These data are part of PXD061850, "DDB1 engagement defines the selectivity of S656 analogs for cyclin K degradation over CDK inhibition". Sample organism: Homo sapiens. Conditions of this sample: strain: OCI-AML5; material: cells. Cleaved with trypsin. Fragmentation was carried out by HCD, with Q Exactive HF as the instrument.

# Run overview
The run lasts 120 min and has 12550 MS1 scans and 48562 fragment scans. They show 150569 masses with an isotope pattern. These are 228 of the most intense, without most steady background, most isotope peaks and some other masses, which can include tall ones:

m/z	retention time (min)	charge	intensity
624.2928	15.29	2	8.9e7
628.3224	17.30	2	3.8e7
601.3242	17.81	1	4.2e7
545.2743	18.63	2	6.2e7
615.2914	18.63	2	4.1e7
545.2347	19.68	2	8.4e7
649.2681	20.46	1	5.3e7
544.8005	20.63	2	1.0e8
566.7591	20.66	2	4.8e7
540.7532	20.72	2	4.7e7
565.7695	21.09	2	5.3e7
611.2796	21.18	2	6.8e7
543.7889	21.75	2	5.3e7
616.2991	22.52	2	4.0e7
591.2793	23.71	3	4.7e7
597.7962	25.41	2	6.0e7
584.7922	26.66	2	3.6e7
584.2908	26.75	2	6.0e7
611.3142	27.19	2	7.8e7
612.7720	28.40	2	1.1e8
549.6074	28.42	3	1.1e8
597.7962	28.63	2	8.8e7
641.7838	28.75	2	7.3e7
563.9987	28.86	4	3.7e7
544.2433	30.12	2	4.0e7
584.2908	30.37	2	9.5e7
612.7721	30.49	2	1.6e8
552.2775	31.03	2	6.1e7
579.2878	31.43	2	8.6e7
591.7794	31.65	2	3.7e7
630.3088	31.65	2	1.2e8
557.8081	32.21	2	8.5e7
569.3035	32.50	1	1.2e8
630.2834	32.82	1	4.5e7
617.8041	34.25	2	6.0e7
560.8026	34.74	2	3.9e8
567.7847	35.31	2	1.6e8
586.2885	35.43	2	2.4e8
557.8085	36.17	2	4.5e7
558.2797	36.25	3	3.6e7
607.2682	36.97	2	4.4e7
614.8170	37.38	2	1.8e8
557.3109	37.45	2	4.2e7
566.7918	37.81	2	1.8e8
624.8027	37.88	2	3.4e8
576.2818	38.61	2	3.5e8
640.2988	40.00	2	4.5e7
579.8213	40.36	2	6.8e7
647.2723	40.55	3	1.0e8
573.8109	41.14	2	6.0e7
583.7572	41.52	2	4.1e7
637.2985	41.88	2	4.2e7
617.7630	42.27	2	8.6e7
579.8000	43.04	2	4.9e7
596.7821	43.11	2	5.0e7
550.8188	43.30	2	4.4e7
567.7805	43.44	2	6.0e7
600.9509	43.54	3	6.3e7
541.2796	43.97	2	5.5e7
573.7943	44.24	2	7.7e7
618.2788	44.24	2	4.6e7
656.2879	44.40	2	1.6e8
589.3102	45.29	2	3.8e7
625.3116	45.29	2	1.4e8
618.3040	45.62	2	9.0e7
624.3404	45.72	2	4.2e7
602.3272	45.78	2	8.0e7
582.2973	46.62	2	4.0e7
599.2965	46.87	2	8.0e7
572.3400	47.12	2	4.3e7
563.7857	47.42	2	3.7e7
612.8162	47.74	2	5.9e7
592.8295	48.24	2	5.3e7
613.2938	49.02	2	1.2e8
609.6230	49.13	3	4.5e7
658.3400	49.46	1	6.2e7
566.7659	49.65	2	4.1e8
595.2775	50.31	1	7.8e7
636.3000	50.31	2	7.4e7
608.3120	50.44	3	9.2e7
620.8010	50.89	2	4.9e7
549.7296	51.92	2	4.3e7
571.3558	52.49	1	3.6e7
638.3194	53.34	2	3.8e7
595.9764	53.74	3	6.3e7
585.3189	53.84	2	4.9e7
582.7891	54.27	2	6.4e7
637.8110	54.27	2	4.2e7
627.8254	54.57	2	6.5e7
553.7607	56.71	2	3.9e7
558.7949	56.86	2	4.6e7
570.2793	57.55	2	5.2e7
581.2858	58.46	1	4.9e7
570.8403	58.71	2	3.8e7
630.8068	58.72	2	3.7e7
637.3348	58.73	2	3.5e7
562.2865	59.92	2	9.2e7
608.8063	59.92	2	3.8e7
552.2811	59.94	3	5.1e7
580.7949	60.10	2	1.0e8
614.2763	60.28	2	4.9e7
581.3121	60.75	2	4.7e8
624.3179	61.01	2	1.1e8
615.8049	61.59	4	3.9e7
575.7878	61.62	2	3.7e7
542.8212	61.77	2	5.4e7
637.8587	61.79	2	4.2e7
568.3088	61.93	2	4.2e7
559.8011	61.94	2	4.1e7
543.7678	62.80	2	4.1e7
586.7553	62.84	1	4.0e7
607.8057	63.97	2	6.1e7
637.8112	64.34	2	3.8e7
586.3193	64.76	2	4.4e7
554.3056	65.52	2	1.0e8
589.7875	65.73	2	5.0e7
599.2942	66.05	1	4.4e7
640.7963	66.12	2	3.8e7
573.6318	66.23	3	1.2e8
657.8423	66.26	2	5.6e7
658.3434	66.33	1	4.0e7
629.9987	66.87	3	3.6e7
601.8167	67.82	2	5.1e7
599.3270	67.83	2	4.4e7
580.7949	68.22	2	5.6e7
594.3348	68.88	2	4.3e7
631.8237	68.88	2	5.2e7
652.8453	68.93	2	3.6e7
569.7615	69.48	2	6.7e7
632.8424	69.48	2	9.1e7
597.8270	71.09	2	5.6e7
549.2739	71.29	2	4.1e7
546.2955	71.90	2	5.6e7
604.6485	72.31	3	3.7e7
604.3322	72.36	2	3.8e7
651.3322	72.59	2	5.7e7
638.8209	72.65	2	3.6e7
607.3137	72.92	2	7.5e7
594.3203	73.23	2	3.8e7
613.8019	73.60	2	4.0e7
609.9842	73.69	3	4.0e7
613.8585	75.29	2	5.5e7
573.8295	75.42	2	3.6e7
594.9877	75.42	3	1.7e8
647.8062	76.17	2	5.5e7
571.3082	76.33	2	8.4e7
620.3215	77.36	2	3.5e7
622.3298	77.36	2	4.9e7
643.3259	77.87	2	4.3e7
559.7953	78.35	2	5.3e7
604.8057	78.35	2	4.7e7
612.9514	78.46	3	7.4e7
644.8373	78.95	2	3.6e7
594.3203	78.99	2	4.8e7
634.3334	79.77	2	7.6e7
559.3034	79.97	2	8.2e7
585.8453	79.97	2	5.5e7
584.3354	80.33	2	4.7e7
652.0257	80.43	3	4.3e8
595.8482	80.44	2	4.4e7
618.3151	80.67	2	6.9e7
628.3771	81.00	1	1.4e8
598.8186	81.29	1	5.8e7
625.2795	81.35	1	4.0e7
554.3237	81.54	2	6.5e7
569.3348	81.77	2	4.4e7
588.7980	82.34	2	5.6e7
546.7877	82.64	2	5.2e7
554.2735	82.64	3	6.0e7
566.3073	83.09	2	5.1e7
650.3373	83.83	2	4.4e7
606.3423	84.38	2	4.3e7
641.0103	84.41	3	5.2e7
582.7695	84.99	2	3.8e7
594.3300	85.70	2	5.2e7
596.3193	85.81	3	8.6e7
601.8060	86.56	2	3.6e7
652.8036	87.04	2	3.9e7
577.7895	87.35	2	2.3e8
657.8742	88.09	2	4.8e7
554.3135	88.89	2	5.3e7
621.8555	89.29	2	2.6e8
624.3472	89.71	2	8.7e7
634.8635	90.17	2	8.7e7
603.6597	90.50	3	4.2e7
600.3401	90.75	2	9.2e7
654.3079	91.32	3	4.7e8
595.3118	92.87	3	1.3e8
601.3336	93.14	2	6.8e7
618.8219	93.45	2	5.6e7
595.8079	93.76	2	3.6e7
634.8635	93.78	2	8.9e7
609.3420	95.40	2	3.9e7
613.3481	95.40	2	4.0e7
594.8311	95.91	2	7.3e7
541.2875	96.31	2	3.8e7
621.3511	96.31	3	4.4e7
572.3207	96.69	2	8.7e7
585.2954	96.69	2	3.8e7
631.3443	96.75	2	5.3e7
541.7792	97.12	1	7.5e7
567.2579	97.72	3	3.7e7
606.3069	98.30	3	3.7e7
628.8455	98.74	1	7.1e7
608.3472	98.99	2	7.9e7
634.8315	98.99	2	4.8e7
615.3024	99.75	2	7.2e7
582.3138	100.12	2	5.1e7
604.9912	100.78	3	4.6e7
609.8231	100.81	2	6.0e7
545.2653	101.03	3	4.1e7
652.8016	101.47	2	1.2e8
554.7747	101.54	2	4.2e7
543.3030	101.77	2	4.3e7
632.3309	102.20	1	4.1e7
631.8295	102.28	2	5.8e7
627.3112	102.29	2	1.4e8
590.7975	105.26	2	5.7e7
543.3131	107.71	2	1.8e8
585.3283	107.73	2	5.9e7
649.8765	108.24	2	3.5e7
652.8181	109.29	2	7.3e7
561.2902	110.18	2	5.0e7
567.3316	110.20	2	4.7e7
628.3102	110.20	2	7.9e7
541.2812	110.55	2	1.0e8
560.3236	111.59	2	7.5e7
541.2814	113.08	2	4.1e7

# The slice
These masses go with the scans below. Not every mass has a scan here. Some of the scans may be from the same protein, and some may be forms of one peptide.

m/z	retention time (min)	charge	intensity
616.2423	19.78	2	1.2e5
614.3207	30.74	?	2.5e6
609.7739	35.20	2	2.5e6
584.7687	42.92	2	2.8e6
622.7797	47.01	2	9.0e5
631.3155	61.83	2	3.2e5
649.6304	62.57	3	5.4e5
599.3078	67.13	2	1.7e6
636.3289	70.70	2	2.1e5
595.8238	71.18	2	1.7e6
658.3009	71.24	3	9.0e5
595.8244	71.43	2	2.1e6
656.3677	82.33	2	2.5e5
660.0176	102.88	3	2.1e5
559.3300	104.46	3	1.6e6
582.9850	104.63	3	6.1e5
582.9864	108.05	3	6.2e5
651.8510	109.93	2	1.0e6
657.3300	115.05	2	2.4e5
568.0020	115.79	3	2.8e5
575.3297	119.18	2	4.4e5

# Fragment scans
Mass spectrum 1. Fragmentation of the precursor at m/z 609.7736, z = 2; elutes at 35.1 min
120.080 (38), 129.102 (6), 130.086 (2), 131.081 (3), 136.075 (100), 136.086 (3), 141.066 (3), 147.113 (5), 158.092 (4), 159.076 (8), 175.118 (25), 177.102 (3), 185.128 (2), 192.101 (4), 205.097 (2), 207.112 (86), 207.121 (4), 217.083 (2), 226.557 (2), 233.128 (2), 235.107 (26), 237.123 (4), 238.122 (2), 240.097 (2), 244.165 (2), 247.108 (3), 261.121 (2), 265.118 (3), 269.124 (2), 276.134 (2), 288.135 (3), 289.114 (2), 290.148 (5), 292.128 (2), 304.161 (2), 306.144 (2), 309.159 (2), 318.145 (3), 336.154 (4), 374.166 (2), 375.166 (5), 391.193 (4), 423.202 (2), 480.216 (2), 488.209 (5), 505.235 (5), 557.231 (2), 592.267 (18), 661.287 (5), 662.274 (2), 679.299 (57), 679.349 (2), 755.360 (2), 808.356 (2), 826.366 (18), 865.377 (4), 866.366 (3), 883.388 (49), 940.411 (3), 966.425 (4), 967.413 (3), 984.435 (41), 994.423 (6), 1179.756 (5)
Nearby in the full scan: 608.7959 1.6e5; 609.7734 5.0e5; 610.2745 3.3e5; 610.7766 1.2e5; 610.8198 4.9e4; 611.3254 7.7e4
Fragment assignments:
175.118 → y1
304.161 → y2
391.193 → y3
505.235 → y4
592.267 → y5
679.299 → y6
826.366 → y7
883.388 → y8
984.435 → y9
235.107 → b2
336.154 → b3
158.092 → y1-NH3
374.166 → y3-NH3
488.209 → y4-NH3
661.287 → y6-H2O
662.274 → y6-NH3
808.356 → y7-H2O
865.377 → y8-H2O
866.366 → y8-NH3
966.425 → y9-H2O
967.413 → y9-NH3
318.145 → b3-H2O
375.166 → b4-H2O
207.112 → a2
131.081 → internal TG-CO
141.066 → internal TG-H2O
159.076 → internal TG
177.102 → internal GF-CO
205.097 → internal GF
217.083 → internal SE
237.123 → internal YT-CO
247.108 → internal YT-H2O
265.118 → internal YT
288.135 → internal TGF-H2O
289.114 → internal SSN
292.128 → internal GFS
306.144 → internal TGF
120.080 → Imm-F
136.075 → Imm-Y
Top candidate: AYTGFSSNSER
Estimated confidence: 99%

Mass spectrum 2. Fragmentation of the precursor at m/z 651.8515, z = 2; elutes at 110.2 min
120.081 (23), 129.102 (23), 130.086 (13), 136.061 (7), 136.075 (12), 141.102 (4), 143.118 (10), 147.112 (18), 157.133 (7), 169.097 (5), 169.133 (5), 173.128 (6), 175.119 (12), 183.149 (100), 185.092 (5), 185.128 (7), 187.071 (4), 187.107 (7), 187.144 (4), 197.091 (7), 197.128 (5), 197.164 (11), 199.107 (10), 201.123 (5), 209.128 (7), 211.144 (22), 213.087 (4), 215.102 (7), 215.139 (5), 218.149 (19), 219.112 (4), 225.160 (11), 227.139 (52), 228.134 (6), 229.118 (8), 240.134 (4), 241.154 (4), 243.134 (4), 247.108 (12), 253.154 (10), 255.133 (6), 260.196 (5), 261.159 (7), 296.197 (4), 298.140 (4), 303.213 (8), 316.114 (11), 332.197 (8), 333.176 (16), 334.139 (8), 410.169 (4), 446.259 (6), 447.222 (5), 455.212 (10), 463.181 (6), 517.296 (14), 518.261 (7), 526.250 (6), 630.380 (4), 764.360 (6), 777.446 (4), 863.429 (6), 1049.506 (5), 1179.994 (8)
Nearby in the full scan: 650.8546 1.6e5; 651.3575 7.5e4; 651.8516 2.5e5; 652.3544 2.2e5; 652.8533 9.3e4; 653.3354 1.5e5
Fragment assignments:
147.112 → y1
218.149 → y2
333.176 → y3
446.259 → y4
517.296 → y5
630.380 → y6
777.446 → y7
211.144 → b2
455.212 → b4
526.250 → b5
129.102 → y1-H2O
130.086 → y1-NH3
201.123 → y2-NH3
183.149 → a2
316.114 → internal EDA
332.197 → internal AFL
334.139 → internal DAF
447.222 → internal DAFL
463.181 → internal EDAF
120.081 → Imm-F
Top candidate: [Delta:H(2)C(2)]-ALEDAFLAIDAK
Estimated confidence: 90%

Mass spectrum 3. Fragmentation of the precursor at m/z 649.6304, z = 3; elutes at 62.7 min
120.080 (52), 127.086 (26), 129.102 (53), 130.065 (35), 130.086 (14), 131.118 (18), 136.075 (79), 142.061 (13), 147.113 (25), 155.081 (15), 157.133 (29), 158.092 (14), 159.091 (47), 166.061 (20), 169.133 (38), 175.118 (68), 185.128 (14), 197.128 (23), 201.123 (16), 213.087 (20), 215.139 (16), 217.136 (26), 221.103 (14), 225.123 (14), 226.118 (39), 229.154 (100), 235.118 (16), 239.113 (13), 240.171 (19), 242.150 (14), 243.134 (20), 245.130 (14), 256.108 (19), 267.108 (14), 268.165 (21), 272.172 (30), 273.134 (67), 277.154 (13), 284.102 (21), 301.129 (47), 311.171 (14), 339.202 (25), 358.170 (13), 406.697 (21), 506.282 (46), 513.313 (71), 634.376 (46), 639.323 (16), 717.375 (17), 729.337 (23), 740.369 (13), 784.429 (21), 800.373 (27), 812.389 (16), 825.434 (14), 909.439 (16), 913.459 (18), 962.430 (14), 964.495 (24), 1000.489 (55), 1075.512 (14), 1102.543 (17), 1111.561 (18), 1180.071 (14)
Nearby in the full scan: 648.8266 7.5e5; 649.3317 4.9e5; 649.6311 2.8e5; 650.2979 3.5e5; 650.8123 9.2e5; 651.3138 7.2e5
Fragment assignments:
175.118 → y1
272.172 → y2
506.282 → y4
634.376 → y5
964.495 → y8
1111.561 → y9
301.129 → b2
158.092 → y1-NH3
245.130 → y4-NH3²⁺
284.102 → b2-NH3
273.134 → a2
120.080 → Imm-F
136.075 → Imm-Y
159.091 → Imm-W
Top candidate: NWEEGGYFNTDKPHPR
Estimated confidence: 90%

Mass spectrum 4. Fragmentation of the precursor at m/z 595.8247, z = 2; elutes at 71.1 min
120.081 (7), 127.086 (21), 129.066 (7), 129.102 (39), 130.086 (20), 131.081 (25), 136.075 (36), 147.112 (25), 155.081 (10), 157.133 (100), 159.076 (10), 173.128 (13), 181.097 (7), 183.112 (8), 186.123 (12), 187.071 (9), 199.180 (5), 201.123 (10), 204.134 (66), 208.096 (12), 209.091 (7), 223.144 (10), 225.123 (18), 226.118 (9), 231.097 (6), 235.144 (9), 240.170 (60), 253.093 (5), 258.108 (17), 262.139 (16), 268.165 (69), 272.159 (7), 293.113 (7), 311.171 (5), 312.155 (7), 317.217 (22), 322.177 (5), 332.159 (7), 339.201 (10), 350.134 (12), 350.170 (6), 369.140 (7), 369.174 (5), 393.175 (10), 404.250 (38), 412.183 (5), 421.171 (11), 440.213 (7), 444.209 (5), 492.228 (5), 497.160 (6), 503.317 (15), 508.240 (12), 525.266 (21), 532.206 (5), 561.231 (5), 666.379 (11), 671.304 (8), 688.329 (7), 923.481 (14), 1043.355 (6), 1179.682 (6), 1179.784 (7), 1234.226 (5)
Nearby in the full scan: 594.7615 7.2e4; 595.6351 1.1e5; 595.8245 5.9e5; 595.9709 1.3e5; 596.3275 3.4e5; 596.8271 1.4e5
Fragment assignments:
147.112 → y1
204.134 → y2
317.217 → y3
404.250 → y4
503.317 → y5
666.379 → y6
923.481 → y9
268.165 → b2
339.201 → b3
525.266 → b5
688.329 → b6
129.102 → y1-H2O
130.086 → y1-NH3
186.123 → y2-H2O
322.177 → b3-NH3
508.240 → b5-NH3
671.304 → b6-NH3
240.170 → a2
129.066 → internal AG
159.076 → internal GE-CO
173.128 → internal SL-CO
183.112 → internal SL-H2O
187.071 → internal GE
201.123 → internal SL
258.108 → internal AGE
293.113 → internal EY
332.159 → internal YVS-H2O
350.134 → internal GEY
350.170 → internal YVS
421.171 → internal AGEY
136.075 → Imm-Y
Top candidate: [Delta:H(2)C(2)]-LQAGEYVSLGK
Estimated confidence: 90%

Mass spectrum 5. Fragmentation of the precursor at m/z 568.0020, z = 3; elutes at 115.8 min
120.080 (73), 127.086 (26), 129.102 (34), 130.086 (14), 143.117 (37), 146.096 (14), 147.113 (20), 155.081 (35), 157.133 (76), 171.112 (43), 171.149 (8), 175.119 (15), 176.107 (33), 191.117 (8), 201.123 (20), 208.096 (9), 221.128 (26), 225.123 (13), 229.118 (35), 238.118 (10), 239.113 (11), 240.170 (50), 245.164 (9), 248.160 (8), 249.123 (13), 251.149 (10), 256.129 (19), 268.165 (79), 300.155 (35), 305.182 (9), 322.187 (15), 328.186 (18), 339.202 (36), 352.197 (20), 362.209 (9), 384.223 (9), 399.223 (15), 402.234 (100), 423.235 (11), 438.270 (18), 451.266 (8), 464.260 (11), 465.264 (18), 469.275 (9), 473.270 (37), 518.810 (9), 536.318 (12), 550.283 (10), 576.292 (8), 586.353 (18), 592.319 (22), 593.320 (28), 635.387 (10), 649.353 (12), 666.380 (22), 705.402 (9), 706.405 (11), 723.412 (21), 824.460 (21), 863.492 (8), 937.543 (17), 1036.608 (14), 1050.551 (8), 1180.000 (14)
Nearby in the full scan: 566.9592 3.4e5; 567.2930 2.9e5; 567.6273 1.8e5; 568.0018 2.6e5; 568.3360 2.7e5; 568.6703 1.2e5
Fragment assignments:
147.113 → y1
248.160 → y2
305.182 → y3
402.234 → y4
473.270 → y5
586.353 → y6
723.412 → y7
362.209 → y7²⁺
824.460 → y8
937.543 → y9
469.275 → y9²⁺
1036.608 → y10
518.810 → y10²⁺
268.165 → b2
339.202 → b3
438.270 → b4
666.380 → b6
129.102 → y1-H2O
130.086 → y1-NH3
384.223 → y4-H2O
705.402 → y7-H2O
550.283 → b5-NH3
649.353 → b6-NH3
240.170 → a2
238.118 → internal PGT-H2O
256.129 → internal PGT
300.155 → internal AVE
322.187 → internal HLA
328.186 → internal VEV
352.197 → internal ITH
399.223 → internal AVEV
423.235 → internal THLA
451.266 → internal VITH
Top candidate: [Delta:H(2)C(2)]-LQAVEVVITHLAPGTK
Estimated confidence: 90%

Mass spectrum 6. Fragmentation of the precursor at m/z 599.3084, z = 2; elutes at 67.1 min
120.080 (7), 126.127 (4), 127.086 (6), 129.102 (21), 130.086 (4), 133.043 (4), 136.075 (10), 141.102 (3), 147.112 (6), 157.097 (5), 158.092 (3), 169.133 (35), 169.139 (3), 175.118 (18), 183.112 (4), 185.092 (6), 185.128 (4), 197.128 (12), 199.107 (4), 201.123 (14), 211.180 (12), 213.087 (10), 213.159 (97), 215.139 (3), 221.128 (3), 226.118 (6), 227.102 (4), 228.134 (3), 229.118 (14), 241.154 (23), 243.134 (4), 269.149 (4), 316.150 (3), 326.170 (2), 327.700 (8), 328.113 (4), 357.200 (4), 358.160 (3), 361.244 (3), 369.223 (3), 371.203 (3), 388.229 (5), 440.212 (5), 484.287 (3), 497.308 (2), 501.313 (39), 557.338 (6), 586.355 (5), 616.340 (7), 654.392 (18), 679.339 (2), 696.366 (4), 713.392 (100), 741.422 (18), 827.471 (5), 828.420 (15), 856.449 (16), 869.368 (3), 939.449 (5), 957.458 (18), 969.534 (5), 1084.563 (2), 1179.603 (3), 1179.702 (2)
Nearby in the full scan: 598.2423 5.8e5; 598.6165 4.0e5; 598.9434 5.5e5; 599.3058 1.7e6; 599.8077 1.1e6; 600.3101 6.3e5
Fragment assignments:
175.118 → y1
388.229 → y3
501.313 → y4
616.340 → y5
713.392 → y6
357.200 → y6²⁺
828.420 → y7
957.458 → y8
241.154 → b2
158.092 → y1-NH3
371.203 → y3-NH3
484.287 → y4-NH3
696.366 → y6-NH3
939.449 → y8-H2O
213.159 → a2
185.092 → internal DP-CO
201.123 → internal DL-CO
213.087 → internal DP
215.139 → internal LE-CO
228.134 → internal LN
229.118 → internal DL
243.134 → internal LE
326.170 → internal PDL
328.113 → internal DPD
358.160 → internal LED
440.212 → internal PDLN
Top candidate: [Delta:H(2)C(2)]-TLEDPDLNVR
Estimated confidence: 85%
Could also be: something else (15%)

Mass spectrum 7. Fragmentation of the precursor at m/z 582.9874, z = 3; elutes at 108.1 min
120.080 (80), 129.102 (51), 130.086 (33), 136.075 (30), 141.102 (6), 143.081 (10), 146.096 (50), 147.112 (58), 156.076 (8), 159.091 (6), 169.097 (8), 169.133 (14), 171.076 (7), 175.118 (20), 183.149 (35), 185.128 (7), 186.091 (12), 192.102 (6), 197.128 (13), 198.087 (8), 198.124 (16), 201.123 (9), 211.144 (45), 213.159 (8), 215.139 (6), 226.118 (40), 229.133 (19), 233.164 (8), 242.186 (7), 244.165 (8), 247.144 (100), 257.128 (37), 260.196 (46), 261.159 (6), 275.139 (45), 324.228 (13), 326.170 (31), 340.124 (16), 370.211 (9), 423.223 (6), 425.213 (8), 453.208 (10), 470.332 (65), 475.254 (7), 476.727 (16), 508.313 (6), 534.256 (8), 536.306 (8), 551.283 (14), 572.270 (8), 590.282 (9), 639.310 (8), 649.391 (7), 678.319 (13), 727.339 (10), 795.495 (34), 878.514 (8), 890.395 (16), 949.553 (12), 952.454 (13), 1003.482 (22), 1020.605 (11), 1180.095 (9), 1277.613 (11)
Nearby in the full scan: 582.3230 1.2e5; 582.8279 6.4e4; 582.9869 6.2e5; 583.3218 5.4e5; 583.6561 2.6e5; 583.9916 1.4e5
Fragment assignments:
147.112 → y1
260.196 → y2
470.332 → y4
795.495 → y7
1020.605 → y9
275.139 → b2
475.254 → b4
590.282 → b5
727.339 → b6
952.454 → b8
476.727 → b8²⁺
1277.613 → b11
639.310 → b11²⁺
129.102 → y1-H2O
130.086 → y1-NH3
242.186 → y2-H2O
257.128 → b2-H2O
370.211 → b3-H2O
572.270 → b5-H2O
146.096 → a1
247.144 → a2
183.149 → internal PI-CO
197.128 → internal TI-H2O
198.124 → internal PQ-CO
201.123 → internal IS
211.144 → internal PI
215.139 → internal TI
226.118 → internal PQ
324.228 → internal PLL
326.170 → internal PID
340.124 → internal SDH
423.223 → internal PIDP
453.208 → internal ISDH
536.306 → internal PIDPL
551.283 → internal PQPID
649.391 → internal PIDPLL
120.080 → Imm-F
Top candidate: [Delta:H(2)C(2)]-FTISDHPQPIDPLLK
Estimated confidence: 80%
Could also be: something else (20%)

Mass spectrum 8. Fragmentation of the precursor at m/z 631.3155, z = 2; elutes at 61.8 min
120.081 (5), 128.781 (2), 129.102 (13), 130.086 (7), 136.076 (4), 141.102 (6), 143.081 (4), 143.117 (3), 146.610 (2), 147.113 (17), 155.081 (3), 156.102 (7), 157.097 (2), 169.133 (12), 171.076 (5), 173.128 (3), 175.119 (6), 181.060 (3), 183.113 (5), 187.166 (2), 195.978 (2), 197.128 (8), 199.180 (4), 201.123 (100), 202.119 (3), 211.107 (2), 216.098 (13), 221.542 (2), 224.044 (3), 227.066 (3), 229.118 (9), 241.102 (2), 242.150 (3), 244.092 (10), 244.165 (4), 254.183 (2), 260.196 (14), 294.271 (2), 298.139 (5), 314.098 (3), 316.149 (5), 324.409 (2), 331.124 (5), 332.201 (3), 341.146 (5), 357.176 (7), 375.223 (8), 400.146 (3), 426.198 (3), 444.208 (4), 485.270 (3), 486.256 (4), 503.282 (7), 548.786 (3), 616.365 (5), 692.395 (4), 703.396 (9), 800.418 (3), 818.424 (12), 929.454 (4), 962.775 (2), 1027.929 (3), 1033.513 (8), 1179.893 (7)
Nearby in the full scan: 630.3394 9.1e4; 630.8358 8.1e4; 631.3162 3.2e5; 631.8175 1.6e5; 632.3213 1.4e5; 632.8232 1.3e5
Fragment assignments:
147.113 → y1
260.196 → y2
375.223 → y3
503.282 → y4
616.365 → y5
703.396 → y6
818.424 → y7
1033.513 → y9
229.118 → b2
316.149 → b3
444.208 → b4
129.102 → y1-H2O
130.086 → y1-NH3
485.270 → y4-H2O
486.256 → y4-NH3
800.418 → y7-H2O
929.454 → y8-NH3
211.107 → b2-H2O
298.139 → b3-H2O
426.198 → b4-H2O
201.123 → a2
216.098 → internal SQ
242.150 → internal LQ
244.092 → internal QD
331.124 → internal SQD
357.176 → internal LQD
Top candidate: DISQDSLQDIK
Estimated confidence: 99%

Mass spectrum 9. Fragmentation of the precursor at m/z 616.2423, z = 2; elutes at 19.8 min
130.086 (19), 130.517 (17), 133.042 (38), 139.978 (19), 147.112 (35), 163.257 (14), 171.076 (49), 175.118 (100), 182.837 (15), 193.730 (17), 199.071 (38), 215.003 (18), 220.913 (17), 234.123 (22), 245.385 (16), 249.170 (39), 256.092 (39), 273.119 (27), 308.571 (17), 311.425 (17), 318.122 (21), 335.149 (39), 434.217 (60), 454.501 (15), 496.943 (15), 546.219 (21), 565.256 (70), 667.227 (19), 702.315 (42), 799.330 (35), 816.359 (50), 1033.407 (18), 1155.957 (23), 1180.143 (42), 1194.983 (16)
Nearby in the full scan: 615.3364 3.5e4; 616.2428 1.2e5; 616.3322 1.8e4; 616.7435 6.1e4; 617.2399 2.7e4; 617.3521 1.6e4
Fragment assignments:
175.118 → y1
335.149 → y2
434.217 → y3
565.256 → y4
702.315 → y5
816.359 → y6
1033.407 → y8
199.071 → b2
256.092 → b3
667.227 → b6
318.122 → y2-NH3
799.330 → y6-NH3
171.076 → a2
133.042 → Imm-C(cam)
Top candidate: [Delta:H(2)C(2)]-DGGC[Carbamidomethyl]NHMVC[Carbamidomethyl]R
Estimated confidence: 90%

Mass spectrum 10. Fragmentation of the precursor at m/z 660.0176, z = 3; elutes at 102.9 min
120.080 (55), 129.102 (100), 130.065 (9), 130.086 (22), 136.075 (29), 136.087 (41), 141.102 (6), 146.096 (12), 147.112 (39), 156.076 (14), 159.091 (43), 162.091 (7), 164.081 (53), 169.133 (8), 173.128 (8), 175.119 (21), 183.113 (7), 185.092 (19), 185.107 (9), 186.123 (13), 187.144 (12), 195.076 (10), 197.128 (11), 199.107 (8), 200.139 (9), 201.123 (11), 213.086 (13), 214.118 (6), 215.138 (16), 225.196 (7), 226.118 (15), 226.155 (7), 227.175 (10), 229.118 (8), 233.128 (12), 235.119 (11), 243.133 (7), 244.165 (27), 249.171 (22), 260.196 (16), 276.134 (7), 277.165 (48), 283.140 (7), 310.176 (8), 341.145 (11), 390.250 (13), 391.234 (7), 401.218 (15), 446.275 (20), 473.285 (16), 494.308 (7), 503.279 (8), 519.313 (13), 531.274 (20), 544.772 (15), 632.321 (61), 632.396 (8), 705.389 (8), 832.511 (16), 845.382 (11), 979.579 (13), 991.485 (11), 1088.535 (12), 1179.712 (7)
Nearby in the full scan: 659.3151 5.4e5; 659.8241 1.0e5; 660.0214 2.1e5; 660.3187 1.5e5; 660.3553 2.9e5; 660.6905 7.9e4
Fragment assignments:
147.112 → y1
244.165 → y2
391.234 → y3
991.485 → y8
1088.535 → y9
544.772 → y9²⁺
164.081 → b1
277.165 → b2
390.250 → b3
705.389 → b6
129.102 → y1-H2O
130.086 → y1-NH3
226.155 → y2-H2O
473.285 → b4-H2O
136.087 → a1
249.171 → a2
120.080 → Imm-F
159.091 → Imm-W
Top candidate: [Delta:H(2)C(2)]-HIITVDGKPPTWSEFPK
Estimated confidence: 90%

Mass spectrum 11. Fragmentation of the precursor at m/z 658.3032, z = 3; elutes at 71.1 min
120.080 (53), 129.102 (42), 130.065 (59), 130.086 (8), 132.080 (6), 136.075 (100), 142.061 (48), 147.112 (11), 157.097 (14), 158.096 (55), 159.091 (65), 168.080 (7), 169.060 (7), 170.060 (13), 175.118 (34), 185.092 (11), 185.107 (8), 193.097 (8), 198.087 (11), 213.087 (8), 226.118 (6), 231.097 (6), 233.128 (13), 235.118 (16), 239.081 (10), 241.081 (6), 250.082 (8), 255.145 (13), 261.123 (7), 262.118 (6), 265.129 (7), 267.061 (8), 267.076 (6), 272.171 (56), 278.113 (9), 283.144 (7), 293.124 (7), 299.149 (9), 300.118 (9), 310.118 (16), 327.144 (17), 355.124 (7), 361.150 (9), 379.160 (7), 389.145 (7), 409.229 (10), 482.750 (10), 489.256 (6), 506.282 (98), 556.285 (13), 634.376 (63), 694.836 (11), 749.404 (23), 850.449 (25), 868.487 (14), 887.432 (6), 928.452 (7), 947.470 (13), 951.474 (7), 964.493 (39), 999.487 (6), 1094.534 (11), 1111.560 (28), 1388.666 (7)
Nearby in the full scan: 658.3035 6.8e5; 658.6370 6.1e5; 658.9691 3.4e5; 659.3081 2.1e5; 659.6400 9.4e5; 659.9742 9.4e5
Compared with scan 3, this peptide measures about 26.02 Da heavier. Shared peaks include that scan's y1, y2, y4, y5, y8 and y9. Shifted by that mass: that scan's b2 to 327.144.
Fragment assignments:
175.118 → y1
272.171 → y2
409.229 → y3
506.282 → y4
634.376 → y5
749.404 → y6
850.449 → y7
964.493 → y8
482.750 → y8²⁺
1111.560 → y9
556.285 → y9²⁺
1388.666 → y12
694.836 → y12²⁺
327.144 → b2
255.145 → y2-NH3
489.256 → y4-NH3
947.470 → y8-NH3
1094.534 → y9-NH3
310.118 → b2-NH3
299.149 → a2
235.118 → internal PH
262.118 → internal FN
278.113 → internal GGY
120.080 → Imm-F
136.075 → Imm-Y
159.091 → Imm-W
Top candidate: [Delta:H(2)C(2)]-NWEEGGYFNTDKPHPR
Estimated confidence: 85%
Could also be: something else (15%)

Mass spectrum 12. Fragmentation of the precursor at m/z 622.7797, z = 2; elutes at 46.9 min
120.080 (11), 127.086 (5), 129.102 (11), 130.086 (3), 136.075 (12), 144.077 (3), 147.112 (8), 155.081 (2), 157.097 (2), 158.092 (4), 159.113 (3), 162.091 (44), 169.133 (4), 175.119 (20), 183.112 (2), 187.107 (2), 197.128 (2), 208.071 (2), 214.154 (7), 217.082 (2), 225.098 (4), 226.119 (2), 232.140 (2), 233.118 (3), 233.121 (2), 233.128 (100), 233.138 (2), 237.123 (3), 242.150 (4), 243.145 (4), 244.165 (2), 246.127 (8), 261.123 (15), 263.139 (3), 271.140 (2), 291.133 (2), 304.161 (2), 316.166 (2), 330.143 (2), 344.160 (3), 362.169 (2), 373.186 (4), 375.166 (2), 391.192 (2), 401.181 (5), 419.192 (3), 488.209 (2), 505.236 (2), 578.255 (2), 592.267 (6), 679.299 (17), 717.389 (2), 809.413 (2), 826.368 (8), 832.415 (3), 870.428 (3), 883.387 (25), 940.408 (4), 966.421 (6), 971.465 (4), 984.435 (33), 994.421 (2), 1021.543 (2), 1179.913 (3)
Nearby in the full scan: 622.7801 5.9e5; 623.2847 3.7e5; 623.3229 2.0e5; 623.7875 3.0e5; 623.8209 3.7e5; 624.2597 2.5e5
Against scan 1, this peptide measures about 26.01 Da heavier. The peaks in common include scan 1's y2, y3, y4, y5, y6, y7, y8 and y9. Shifted by that mass: that scan's b2 to 261.123, b3 to 362.169.
Fragment assignments:
175.119 → y1
304.161 → y2
391.192 → y3
505.236 → y4
592.267 → y5
679.299 → y6
826.368 → y7
883.387 → y8
984.435 → y9
261.123 → b2
362.169 → b3
419.192 → b4
158.092 → y1-NH3
373.186 → y3-H2O
488.209 → y4-NH3
966.421 → y9-H2O
344.160 → b3-H2O
401.181 → b4-H2O
233.128 → a2
217.082 → internal SE
120.080 → Imm-F
136.075 → Imm-Y
Top candidate: [Delta:H(2)C(2)]-AYTGFSSNSER
Estimated confidence: 80%
Could also be: something else (20%)

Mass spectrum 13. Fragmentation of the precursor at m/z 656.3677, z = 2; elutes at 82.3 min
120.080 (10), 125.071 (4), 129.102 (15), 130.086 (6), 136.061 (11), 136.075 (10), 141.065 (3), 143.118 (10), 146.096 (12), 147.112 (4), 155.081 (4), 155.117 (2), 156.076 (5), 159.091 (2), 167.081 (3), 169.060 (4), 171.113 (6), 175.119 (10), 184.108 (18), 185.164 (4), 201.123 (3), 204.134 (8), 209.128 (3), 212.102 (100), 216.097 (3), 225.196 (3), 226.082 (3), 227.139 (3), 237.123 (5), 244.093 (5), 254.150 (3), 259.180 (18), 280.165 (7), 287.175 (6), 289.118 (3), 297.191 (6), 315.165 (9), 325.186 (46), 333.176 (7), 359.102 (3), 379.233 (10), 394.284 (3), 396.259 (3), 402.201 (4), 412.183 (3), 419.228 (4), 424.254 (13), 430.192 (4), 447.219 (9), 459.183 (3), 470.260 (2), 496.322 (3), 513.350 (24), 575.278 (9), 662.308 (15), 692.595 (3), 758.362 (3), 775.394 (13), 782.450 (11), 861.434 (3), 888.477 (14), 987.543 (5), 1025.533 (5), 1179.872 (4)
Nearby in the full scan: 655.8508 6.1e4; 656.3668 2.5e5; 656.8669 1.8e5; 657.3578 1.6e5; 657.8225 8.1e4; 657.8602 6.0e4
Fragment assignments:
147.112 → y1
204.134 → y2
333.176 → y3
447.219 → y4
575.278 → y6
662.308 → y7
775.394 → y8
888.477 → y9
987.543 → y10
212.102 → b2
325.186 → b3
424.254 → b4
129.102 → y1-H2O
130.086 → y1-NH3
315.165 → y3-H2O
430.192 → y4-NH3
758.362 → y8-NH3
184.108 → a2
297.191 → a3
396.259 → a4
201.123 → internal LS
216.097 → internal SGA
226.082 → internal NE-H2O
244.093 → internal NE
Top candidate: [Delta:H(2)C(2)]-ANLVLLSGANEGK
Estimated confidence: 90%

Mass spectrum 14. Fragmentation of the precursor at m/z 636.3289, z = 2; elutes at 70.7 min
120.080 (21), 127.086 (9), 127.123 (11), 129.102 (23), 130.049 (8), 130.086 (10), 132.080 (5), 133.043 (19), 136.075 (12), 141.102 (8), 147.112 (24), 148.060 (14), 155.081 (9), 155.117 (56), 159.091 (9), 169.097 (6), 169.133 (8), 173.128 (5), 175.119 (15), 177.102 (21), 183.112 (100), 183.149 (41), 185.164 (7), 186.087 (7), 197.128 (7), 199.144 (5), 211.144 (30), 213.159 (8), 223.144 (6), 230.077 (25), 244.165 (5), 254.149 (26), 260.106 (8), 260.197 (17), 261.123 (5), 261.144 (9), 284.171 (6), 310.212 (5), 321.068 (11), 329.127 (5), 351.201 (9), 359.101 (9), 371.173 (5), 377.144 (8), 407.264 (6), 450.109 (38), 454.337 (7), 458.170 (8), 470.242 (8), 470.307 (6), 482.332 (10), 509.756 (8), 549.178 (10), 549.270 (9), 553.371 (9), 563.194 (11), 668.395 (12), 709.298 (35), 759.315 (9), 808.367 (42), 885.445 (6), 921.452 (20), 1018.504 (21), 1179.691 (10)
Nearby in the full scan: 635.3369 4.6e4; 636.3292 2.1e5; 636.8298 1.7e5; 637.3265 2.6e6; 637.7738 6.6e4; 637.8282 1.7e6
Fragment assignments:
147.112 → y1
260.197 → y2
549.270 → y4
709.298 → y5
808.367 → y6
921.452 → y7
1018.504 → y8
509.756 → y8²⁺
183.112 → b2
254.149 → b3
351.201 → b4
129.102 → y1-H2O
130.086 → y1-NH3
155.117 → a2
141.102 → internal AP-CO
169.097 → internal AP
183.149 → internal PL-CO
185.164 → internal LV-CO
211.144 → internal PL
213.159 → internal LV
260.106 → internal VC[Carbamidomethyl]
310.212 → internal PLV
321.068 → internal C[Carbamidomethyl]C[Carbamidomethyl]
450.109 → internal C[Carbamidomethyl]C[Carbamidomethyl]E
470.242 → internal PLVC[Carbamidomethyl]
549.178 → internal VC[Carbamidomethyl]C[Carbamidomethyl]E
563.194 → internal C[Carbamidomethyl]C[Carbamidomethyl]EI
759.315 → internal PLVC[Carbamidomethyl]C[Carbamidomethyl]E
133.043 → Imm-C(cam)
Top candidate: [Delta:H(2)C(2)]-VGAPLVC[Carbamidomethyl]C[Carbamidomethyl]EIK
Estimated confidence: 85%
Could also be: something else (15%)

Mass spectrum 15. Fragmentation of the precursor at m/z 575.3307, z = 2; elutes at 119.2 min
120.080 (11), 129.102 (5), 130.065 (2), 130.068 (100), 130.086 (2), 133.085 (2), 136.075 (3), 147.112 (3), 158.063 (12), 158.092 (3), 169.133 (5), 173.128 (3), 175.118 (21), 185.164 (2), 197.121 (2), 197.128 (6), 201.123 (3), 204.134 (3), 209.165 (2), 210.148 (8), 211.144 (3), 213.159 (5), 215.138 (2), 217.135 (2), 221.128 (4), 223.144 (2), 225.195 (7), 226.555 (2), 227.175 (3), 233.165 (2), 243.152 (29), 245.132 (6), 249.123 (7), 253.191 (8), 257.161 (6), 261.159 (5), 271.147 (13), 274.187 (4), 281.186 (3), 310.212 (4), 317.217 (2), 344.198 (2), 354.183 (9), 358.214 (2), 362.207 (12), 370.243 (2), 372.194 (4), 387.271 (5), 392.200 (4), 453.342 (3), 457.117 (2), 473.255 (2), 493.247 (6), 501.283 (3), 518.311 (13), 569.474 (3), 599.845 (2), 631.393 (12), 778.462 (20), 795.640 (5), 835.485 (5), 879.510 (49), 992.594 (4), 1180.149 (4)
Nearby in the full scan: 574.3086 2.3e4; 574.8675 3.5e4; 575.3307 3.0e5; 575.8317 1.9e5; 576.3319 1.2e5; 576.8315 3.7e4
Fragment assignments:
175.118 → y1
274.187 → y2
387.271 → y3
518.311 → y4
631.393 → y5
778.462 → y6
879.510 → y7
992.594 → y8
158.063 → b1
271.147 → b2
372.194 → b3
158.092 → y1-NH3
257.161 → y2-NH3
370.243 → y3-NH3
501.283 → y4-NH3
354.183 → b3-H2O
130.068 → a1
243.152 → a2
344.198 → a3
185.164 → internal LV-CO
197.128 → internal LT-H2O
213.159 → internal LV
215.138 → internal LT
217.135 → internal LM-CO
221.128 → internal TF-CO
233.165 → internal FL-CO
245.132 → internal LM
249.123 → internal TF
261.159 → internal FL
358.214 → internal LML
362.207 → internal LTF
392.200 → internal FLM
493.247 → internal TFLM
120.080 → Imm-F
Top candidate: [Delta:H(2)C(2)]-MLTFLMLVR
Estimated confidence: 90%

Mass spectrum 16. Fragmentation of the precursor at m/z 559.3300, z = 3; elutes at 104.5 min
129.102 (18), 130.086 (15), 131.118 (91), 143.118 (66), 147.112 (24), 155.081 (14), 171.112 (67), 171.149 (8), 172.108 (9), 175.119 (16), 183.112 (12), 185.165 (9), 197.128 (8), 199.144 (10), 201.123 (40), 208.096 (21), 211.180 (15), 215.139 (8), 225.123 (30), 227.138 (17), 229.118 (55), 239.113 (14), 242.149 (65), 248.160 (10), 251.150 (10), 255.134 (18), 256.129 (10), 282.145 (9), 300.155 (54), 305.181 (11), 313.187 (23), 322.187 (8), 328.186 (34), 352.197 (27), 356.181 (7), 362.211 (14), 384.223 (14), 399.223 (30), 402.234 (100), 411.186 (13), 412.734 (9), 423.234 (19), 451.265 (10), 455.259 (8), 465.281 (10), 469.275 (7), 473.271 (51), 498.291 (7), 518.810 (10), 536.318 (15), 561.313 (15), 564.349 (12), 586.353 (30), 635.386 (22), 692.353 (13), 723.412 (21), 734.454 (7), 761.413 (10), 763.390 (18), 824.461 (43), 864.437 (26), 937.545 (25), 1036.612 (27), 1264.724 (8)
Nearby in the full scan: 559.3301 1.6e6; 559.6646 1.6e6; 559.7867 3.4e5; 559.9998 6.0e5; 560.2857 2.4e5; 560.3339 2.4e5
Relative to scan 5, this peptide measures about 26.02 Da lighter. Recurring here: scan 5's y6, y7, y7²⁺, y8, y9, y9²⁺, y10 and y10²⁺. Shifted by that mass: scan 5's b2 to 242.149, b3 to 313.187.
Fragment assignments:
147.112 → y1
248.160 → y2
305.181 → y3
402.234 → y4
473.271 → y5
586.353 → y6
723.412 → y7
362.211 → y7²⁺
824.461 → y8
412.734 → y8²⁺
937.545 → y9
469.275 → y9²⁺
1036.612 → y10
518.810 → y10²⁺
1264.724 → y12
242.149 → b2
313.187 → b3
129.102 → y1-H2O
130.086 → y1-NH3
384.223 → y4-H2O
455.259 → y5-H2O
225.123 → b2-NH3
256.129 → internal PGT
282.145 → internal AVE-H2O
300.155 → internal AVE
322.187 → internal HLA
328.186 → internal VEV
352.197 → internal ITH
399.223 → internal AVEV
423.234 → internal THLA
451.265 → internal VITH
465.281 → internal ITHL
Top candidate: LQAVEVVITHLAPGTK
Estimated confidence: 99%

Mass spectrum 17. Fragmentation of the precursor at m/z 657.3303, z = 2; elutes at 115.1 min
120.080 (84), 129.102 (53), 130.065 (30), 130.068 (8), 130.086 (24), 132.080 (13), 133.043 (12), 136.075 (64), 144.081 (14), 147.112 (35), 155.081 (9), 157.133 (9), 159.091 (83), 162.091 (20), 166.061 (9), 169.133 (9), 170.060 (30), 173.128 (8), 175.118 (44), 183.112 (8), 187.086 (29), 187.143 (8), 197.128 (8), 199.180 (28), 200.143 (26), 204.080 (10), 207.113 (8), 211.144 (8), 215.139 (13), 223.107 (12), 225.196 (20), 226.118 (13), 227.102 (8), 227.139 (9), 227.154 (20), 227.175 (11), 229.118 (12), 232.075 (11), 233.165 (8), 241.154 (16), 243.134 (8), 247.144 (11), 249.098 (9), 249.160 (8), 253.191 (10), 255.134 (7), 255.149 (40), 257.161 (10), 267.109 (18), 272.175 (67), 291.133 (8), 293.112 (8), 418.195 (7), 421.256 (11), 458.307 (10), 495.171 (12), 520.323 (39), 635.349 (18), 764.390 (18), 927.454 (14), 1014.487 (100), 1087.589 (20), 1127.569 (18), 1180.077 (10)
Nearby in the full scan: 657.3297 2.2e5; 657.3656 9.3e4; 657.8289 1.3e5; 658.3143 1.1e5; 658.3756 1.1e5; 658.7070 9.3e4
Fragment assignments:
175.118 → y1
421.256 → y3
520.323 → y4
635.349 → y5
764.390 → y6
927.454 → y7
1014.487 → y8
1127.569 → y9
257.161 → y2-NH3
272.175 → a2
247.144 → internal VF
293.112 → internal YE
495.171 → internal SYED
120.080 → Imm-F
136.075 → Imm-Y
159.091 → Imm-W
Top candidate: WLSYEDVFVR
Estimated confidence: 99%

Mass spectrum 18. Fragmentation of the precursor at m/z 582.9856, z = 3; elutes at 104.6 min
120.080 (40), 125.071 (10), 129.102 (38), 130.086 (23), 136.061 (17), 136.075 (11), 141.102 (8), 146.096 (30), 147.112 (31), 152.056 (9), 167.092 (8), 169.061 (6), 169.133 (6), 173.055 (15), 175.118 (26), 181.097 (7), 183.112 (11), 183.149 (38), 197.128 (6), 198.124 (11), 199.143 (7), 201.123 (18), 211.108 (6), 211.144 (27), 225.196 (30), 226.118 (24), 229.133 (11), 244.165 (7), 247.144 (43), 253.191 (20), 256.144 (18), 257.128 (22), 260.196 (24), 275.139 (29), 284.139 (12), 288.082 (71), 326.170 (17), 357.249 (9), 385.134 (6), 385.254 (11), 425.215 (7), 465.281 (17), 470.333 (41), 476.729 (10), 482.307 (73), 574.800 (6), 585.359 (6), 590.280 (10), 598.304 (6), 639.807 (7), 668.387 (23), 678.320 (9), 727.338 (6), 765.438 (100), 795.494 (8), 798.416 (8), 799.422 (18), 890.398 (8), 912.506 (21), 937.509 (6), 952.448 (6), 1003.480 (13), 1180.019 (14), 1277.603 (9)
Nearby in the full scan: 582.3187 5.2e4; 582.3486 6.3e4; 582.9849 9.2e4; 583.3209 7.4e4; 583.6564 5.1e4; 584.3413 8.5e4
Fragment assignments:
147.112 → y1
260.196 → y2
470.333 → y4
585.359 → y5
795.494 → y7
275.139 → b2
590.280 → b5
727.338 → b6
952.448 → b8
476.729 → b8²⁺
1277.603 → b11
129.102 → y1-H2O
130.086 → y1-NH3
257.128 → b2-H2O
146.096 → a1
247.144 → a2
326.170 → internal PID
120.080 → Imm-F
Top candidate: [Delta:H(2)C(2)]-FTISDHPQPIDPLLK
Estimated confidence: 85%
Could also be: something else (15%)

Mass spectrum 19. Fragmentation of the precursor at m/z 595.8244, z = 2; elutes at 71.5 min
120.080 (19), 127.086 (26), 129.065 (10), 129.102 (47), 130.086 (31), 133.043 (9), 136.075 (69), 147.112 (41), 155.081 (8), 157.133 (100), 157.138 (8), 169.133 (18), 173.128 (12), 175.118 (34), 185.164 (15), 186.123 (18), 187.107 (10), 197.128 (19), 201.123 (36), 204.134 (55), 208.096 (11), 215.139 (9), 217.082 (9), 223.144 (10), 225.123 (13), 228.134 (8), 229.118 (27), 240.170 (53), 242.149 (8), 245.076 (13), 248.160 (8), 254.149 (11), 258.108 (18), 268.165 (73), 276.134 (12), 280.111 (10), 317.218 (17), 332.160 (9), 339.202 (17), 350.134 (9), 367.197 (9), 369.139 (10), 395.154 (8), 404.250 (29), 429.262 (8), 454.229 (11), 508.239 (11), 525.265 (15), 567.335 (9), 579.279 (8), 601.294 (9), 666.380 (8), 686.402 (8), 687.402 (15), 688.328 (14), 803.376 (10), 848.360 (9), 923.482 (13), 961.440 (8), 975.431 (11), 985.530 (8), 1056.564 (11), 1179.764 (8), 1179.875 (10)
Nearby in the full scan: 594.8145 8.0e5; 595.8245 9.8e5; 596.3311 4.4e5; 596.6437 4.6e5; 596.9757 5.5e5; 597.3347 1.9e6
Same precursor as scan 4 and at about the same time. The peaks in common include scan 4's b5, b6, y1, y2, y3, y4, y6 and y9.
Fragment assignments:
147.112 → y1
204.134 → y2
317.218 → y3
404.250 → y4
666.380 → y6
923.482 → y9
268.165 → b2
339.202 → b3
525.265 → b5
688.328 → b6
129.102 → y1-H2O
130.086 → y1-NH3
186.123 → y2-H2O
187.107 → y2-NH3
508.239 → b5-NH3
240.170 → a2
258.108 → internal AGE
350.134 → internal GEY
136.075 → Imm-Y
Top candidate: [Delta:H(2)C(2)]-LQAGEYVSLGK
Estimated confidence: 90%

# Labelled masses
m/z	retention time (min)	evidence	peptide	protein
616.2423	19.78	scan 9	[Delta:H(2)C(2)]-DGGC[Carbamidomethyl]NHMVC[Carbamidomethyl]R	ARIH1
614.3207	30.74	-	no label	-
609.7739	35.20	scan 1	AYTGFSSNSER	PPM1G
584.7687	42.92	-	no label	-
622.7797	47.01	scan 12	[Delta:H(2)C(2)]-AYTGFSSNSER (uncertain)	PPM1G, if the peptide is right
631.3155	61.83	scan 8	DISQDSLQDIK	ARIH1
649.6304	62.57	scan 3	NWEEGGYFNTDKPHPR	ACSL3
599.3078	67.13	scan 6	[Delta:H(2)C(2)]-TLEDPDLNVR	CAND1
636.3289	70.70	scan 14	[Delta:H(2)C(2)]-VGAPLVC[Carbamidomethyl]C[Carbamidomethyl]EIK	ACSL3
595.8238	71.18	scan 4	[Delta:H(2)C(2)]-LQAGEYVSLGK	ACSL3 (or a close relative)
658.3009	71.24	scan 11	[Delta:H(2)C(2)]-NWEEGGYFNTDKPHPR	ACSL3
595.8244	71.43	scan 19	[Delta:H(2)C(2)]-LQAGEYVSLGK	ACSL3 (or a close relative)
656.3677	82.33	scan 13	[Delta:H(2)C(2)]-ANLVLLSGANEGK	NRDC
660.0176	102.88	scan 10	[Delta:H(2)C(2)]-HIITVDGKPPTWSEFPK	ACSL3
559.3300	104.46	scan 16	LQAVEVVITHLAPGTK	CARHSP1
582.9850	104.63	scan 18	[Delta:H(2)C(2)]-FTISDHPQPIDPLLK	CAND1
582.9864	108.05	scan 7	[Delta:H(2)C(2)]-FTISDHPQPIDPLLK (uncertain)	CAND1, if the peptide is right
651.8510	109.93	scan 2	[Delta:H(2)C(2)]-ALEDAFLAIDAK	PPM1G
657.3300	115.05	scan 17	WLSYEDVFVR	ACSL3
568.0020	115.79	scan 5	[Delta:H(2)C(2)]-LQAVEVVITHLAPGTK	CARHSP1
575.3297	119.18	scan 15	[Delta:H(2)C(2)]-MLTFLMLVR	CAND1

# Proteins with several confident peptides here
- Scans 1 and 2: 2 peptides of Protein phosphatase 1G (PPM1G, O15355). These scans cover residues 93-104 and 210-220 of its 546 residues. Scan 12 may belong here too.
- Scans 3, 4, 10, 11, 14, 17 and 19: 5 peptides of Fatty acid CoA ligase Acsl3 (ACSL3, O95573). These scans cover residues 134-143, 233-249, 497-507, 510-525 and 586-596 of its 720 residues. 1 of the peptides could also come from a close relative.
- Scans 6, 15 and 18: 3 peptides of Cullin-associated NEDD8-dissociated protein 1 (CAND1, Q86VP6). These scans cover residues 991-1005, 1014-1023 and 1121-1129 of its 1230 residues. Scan 7 may belong here too.
- Scans 8 and 9: 2 peptides of E3 ubiquitin-protein ligase ARIH1 (ARIH1, Q9Y4X5). These scans cover residues 354-363 and 512-522 of its 557 residues.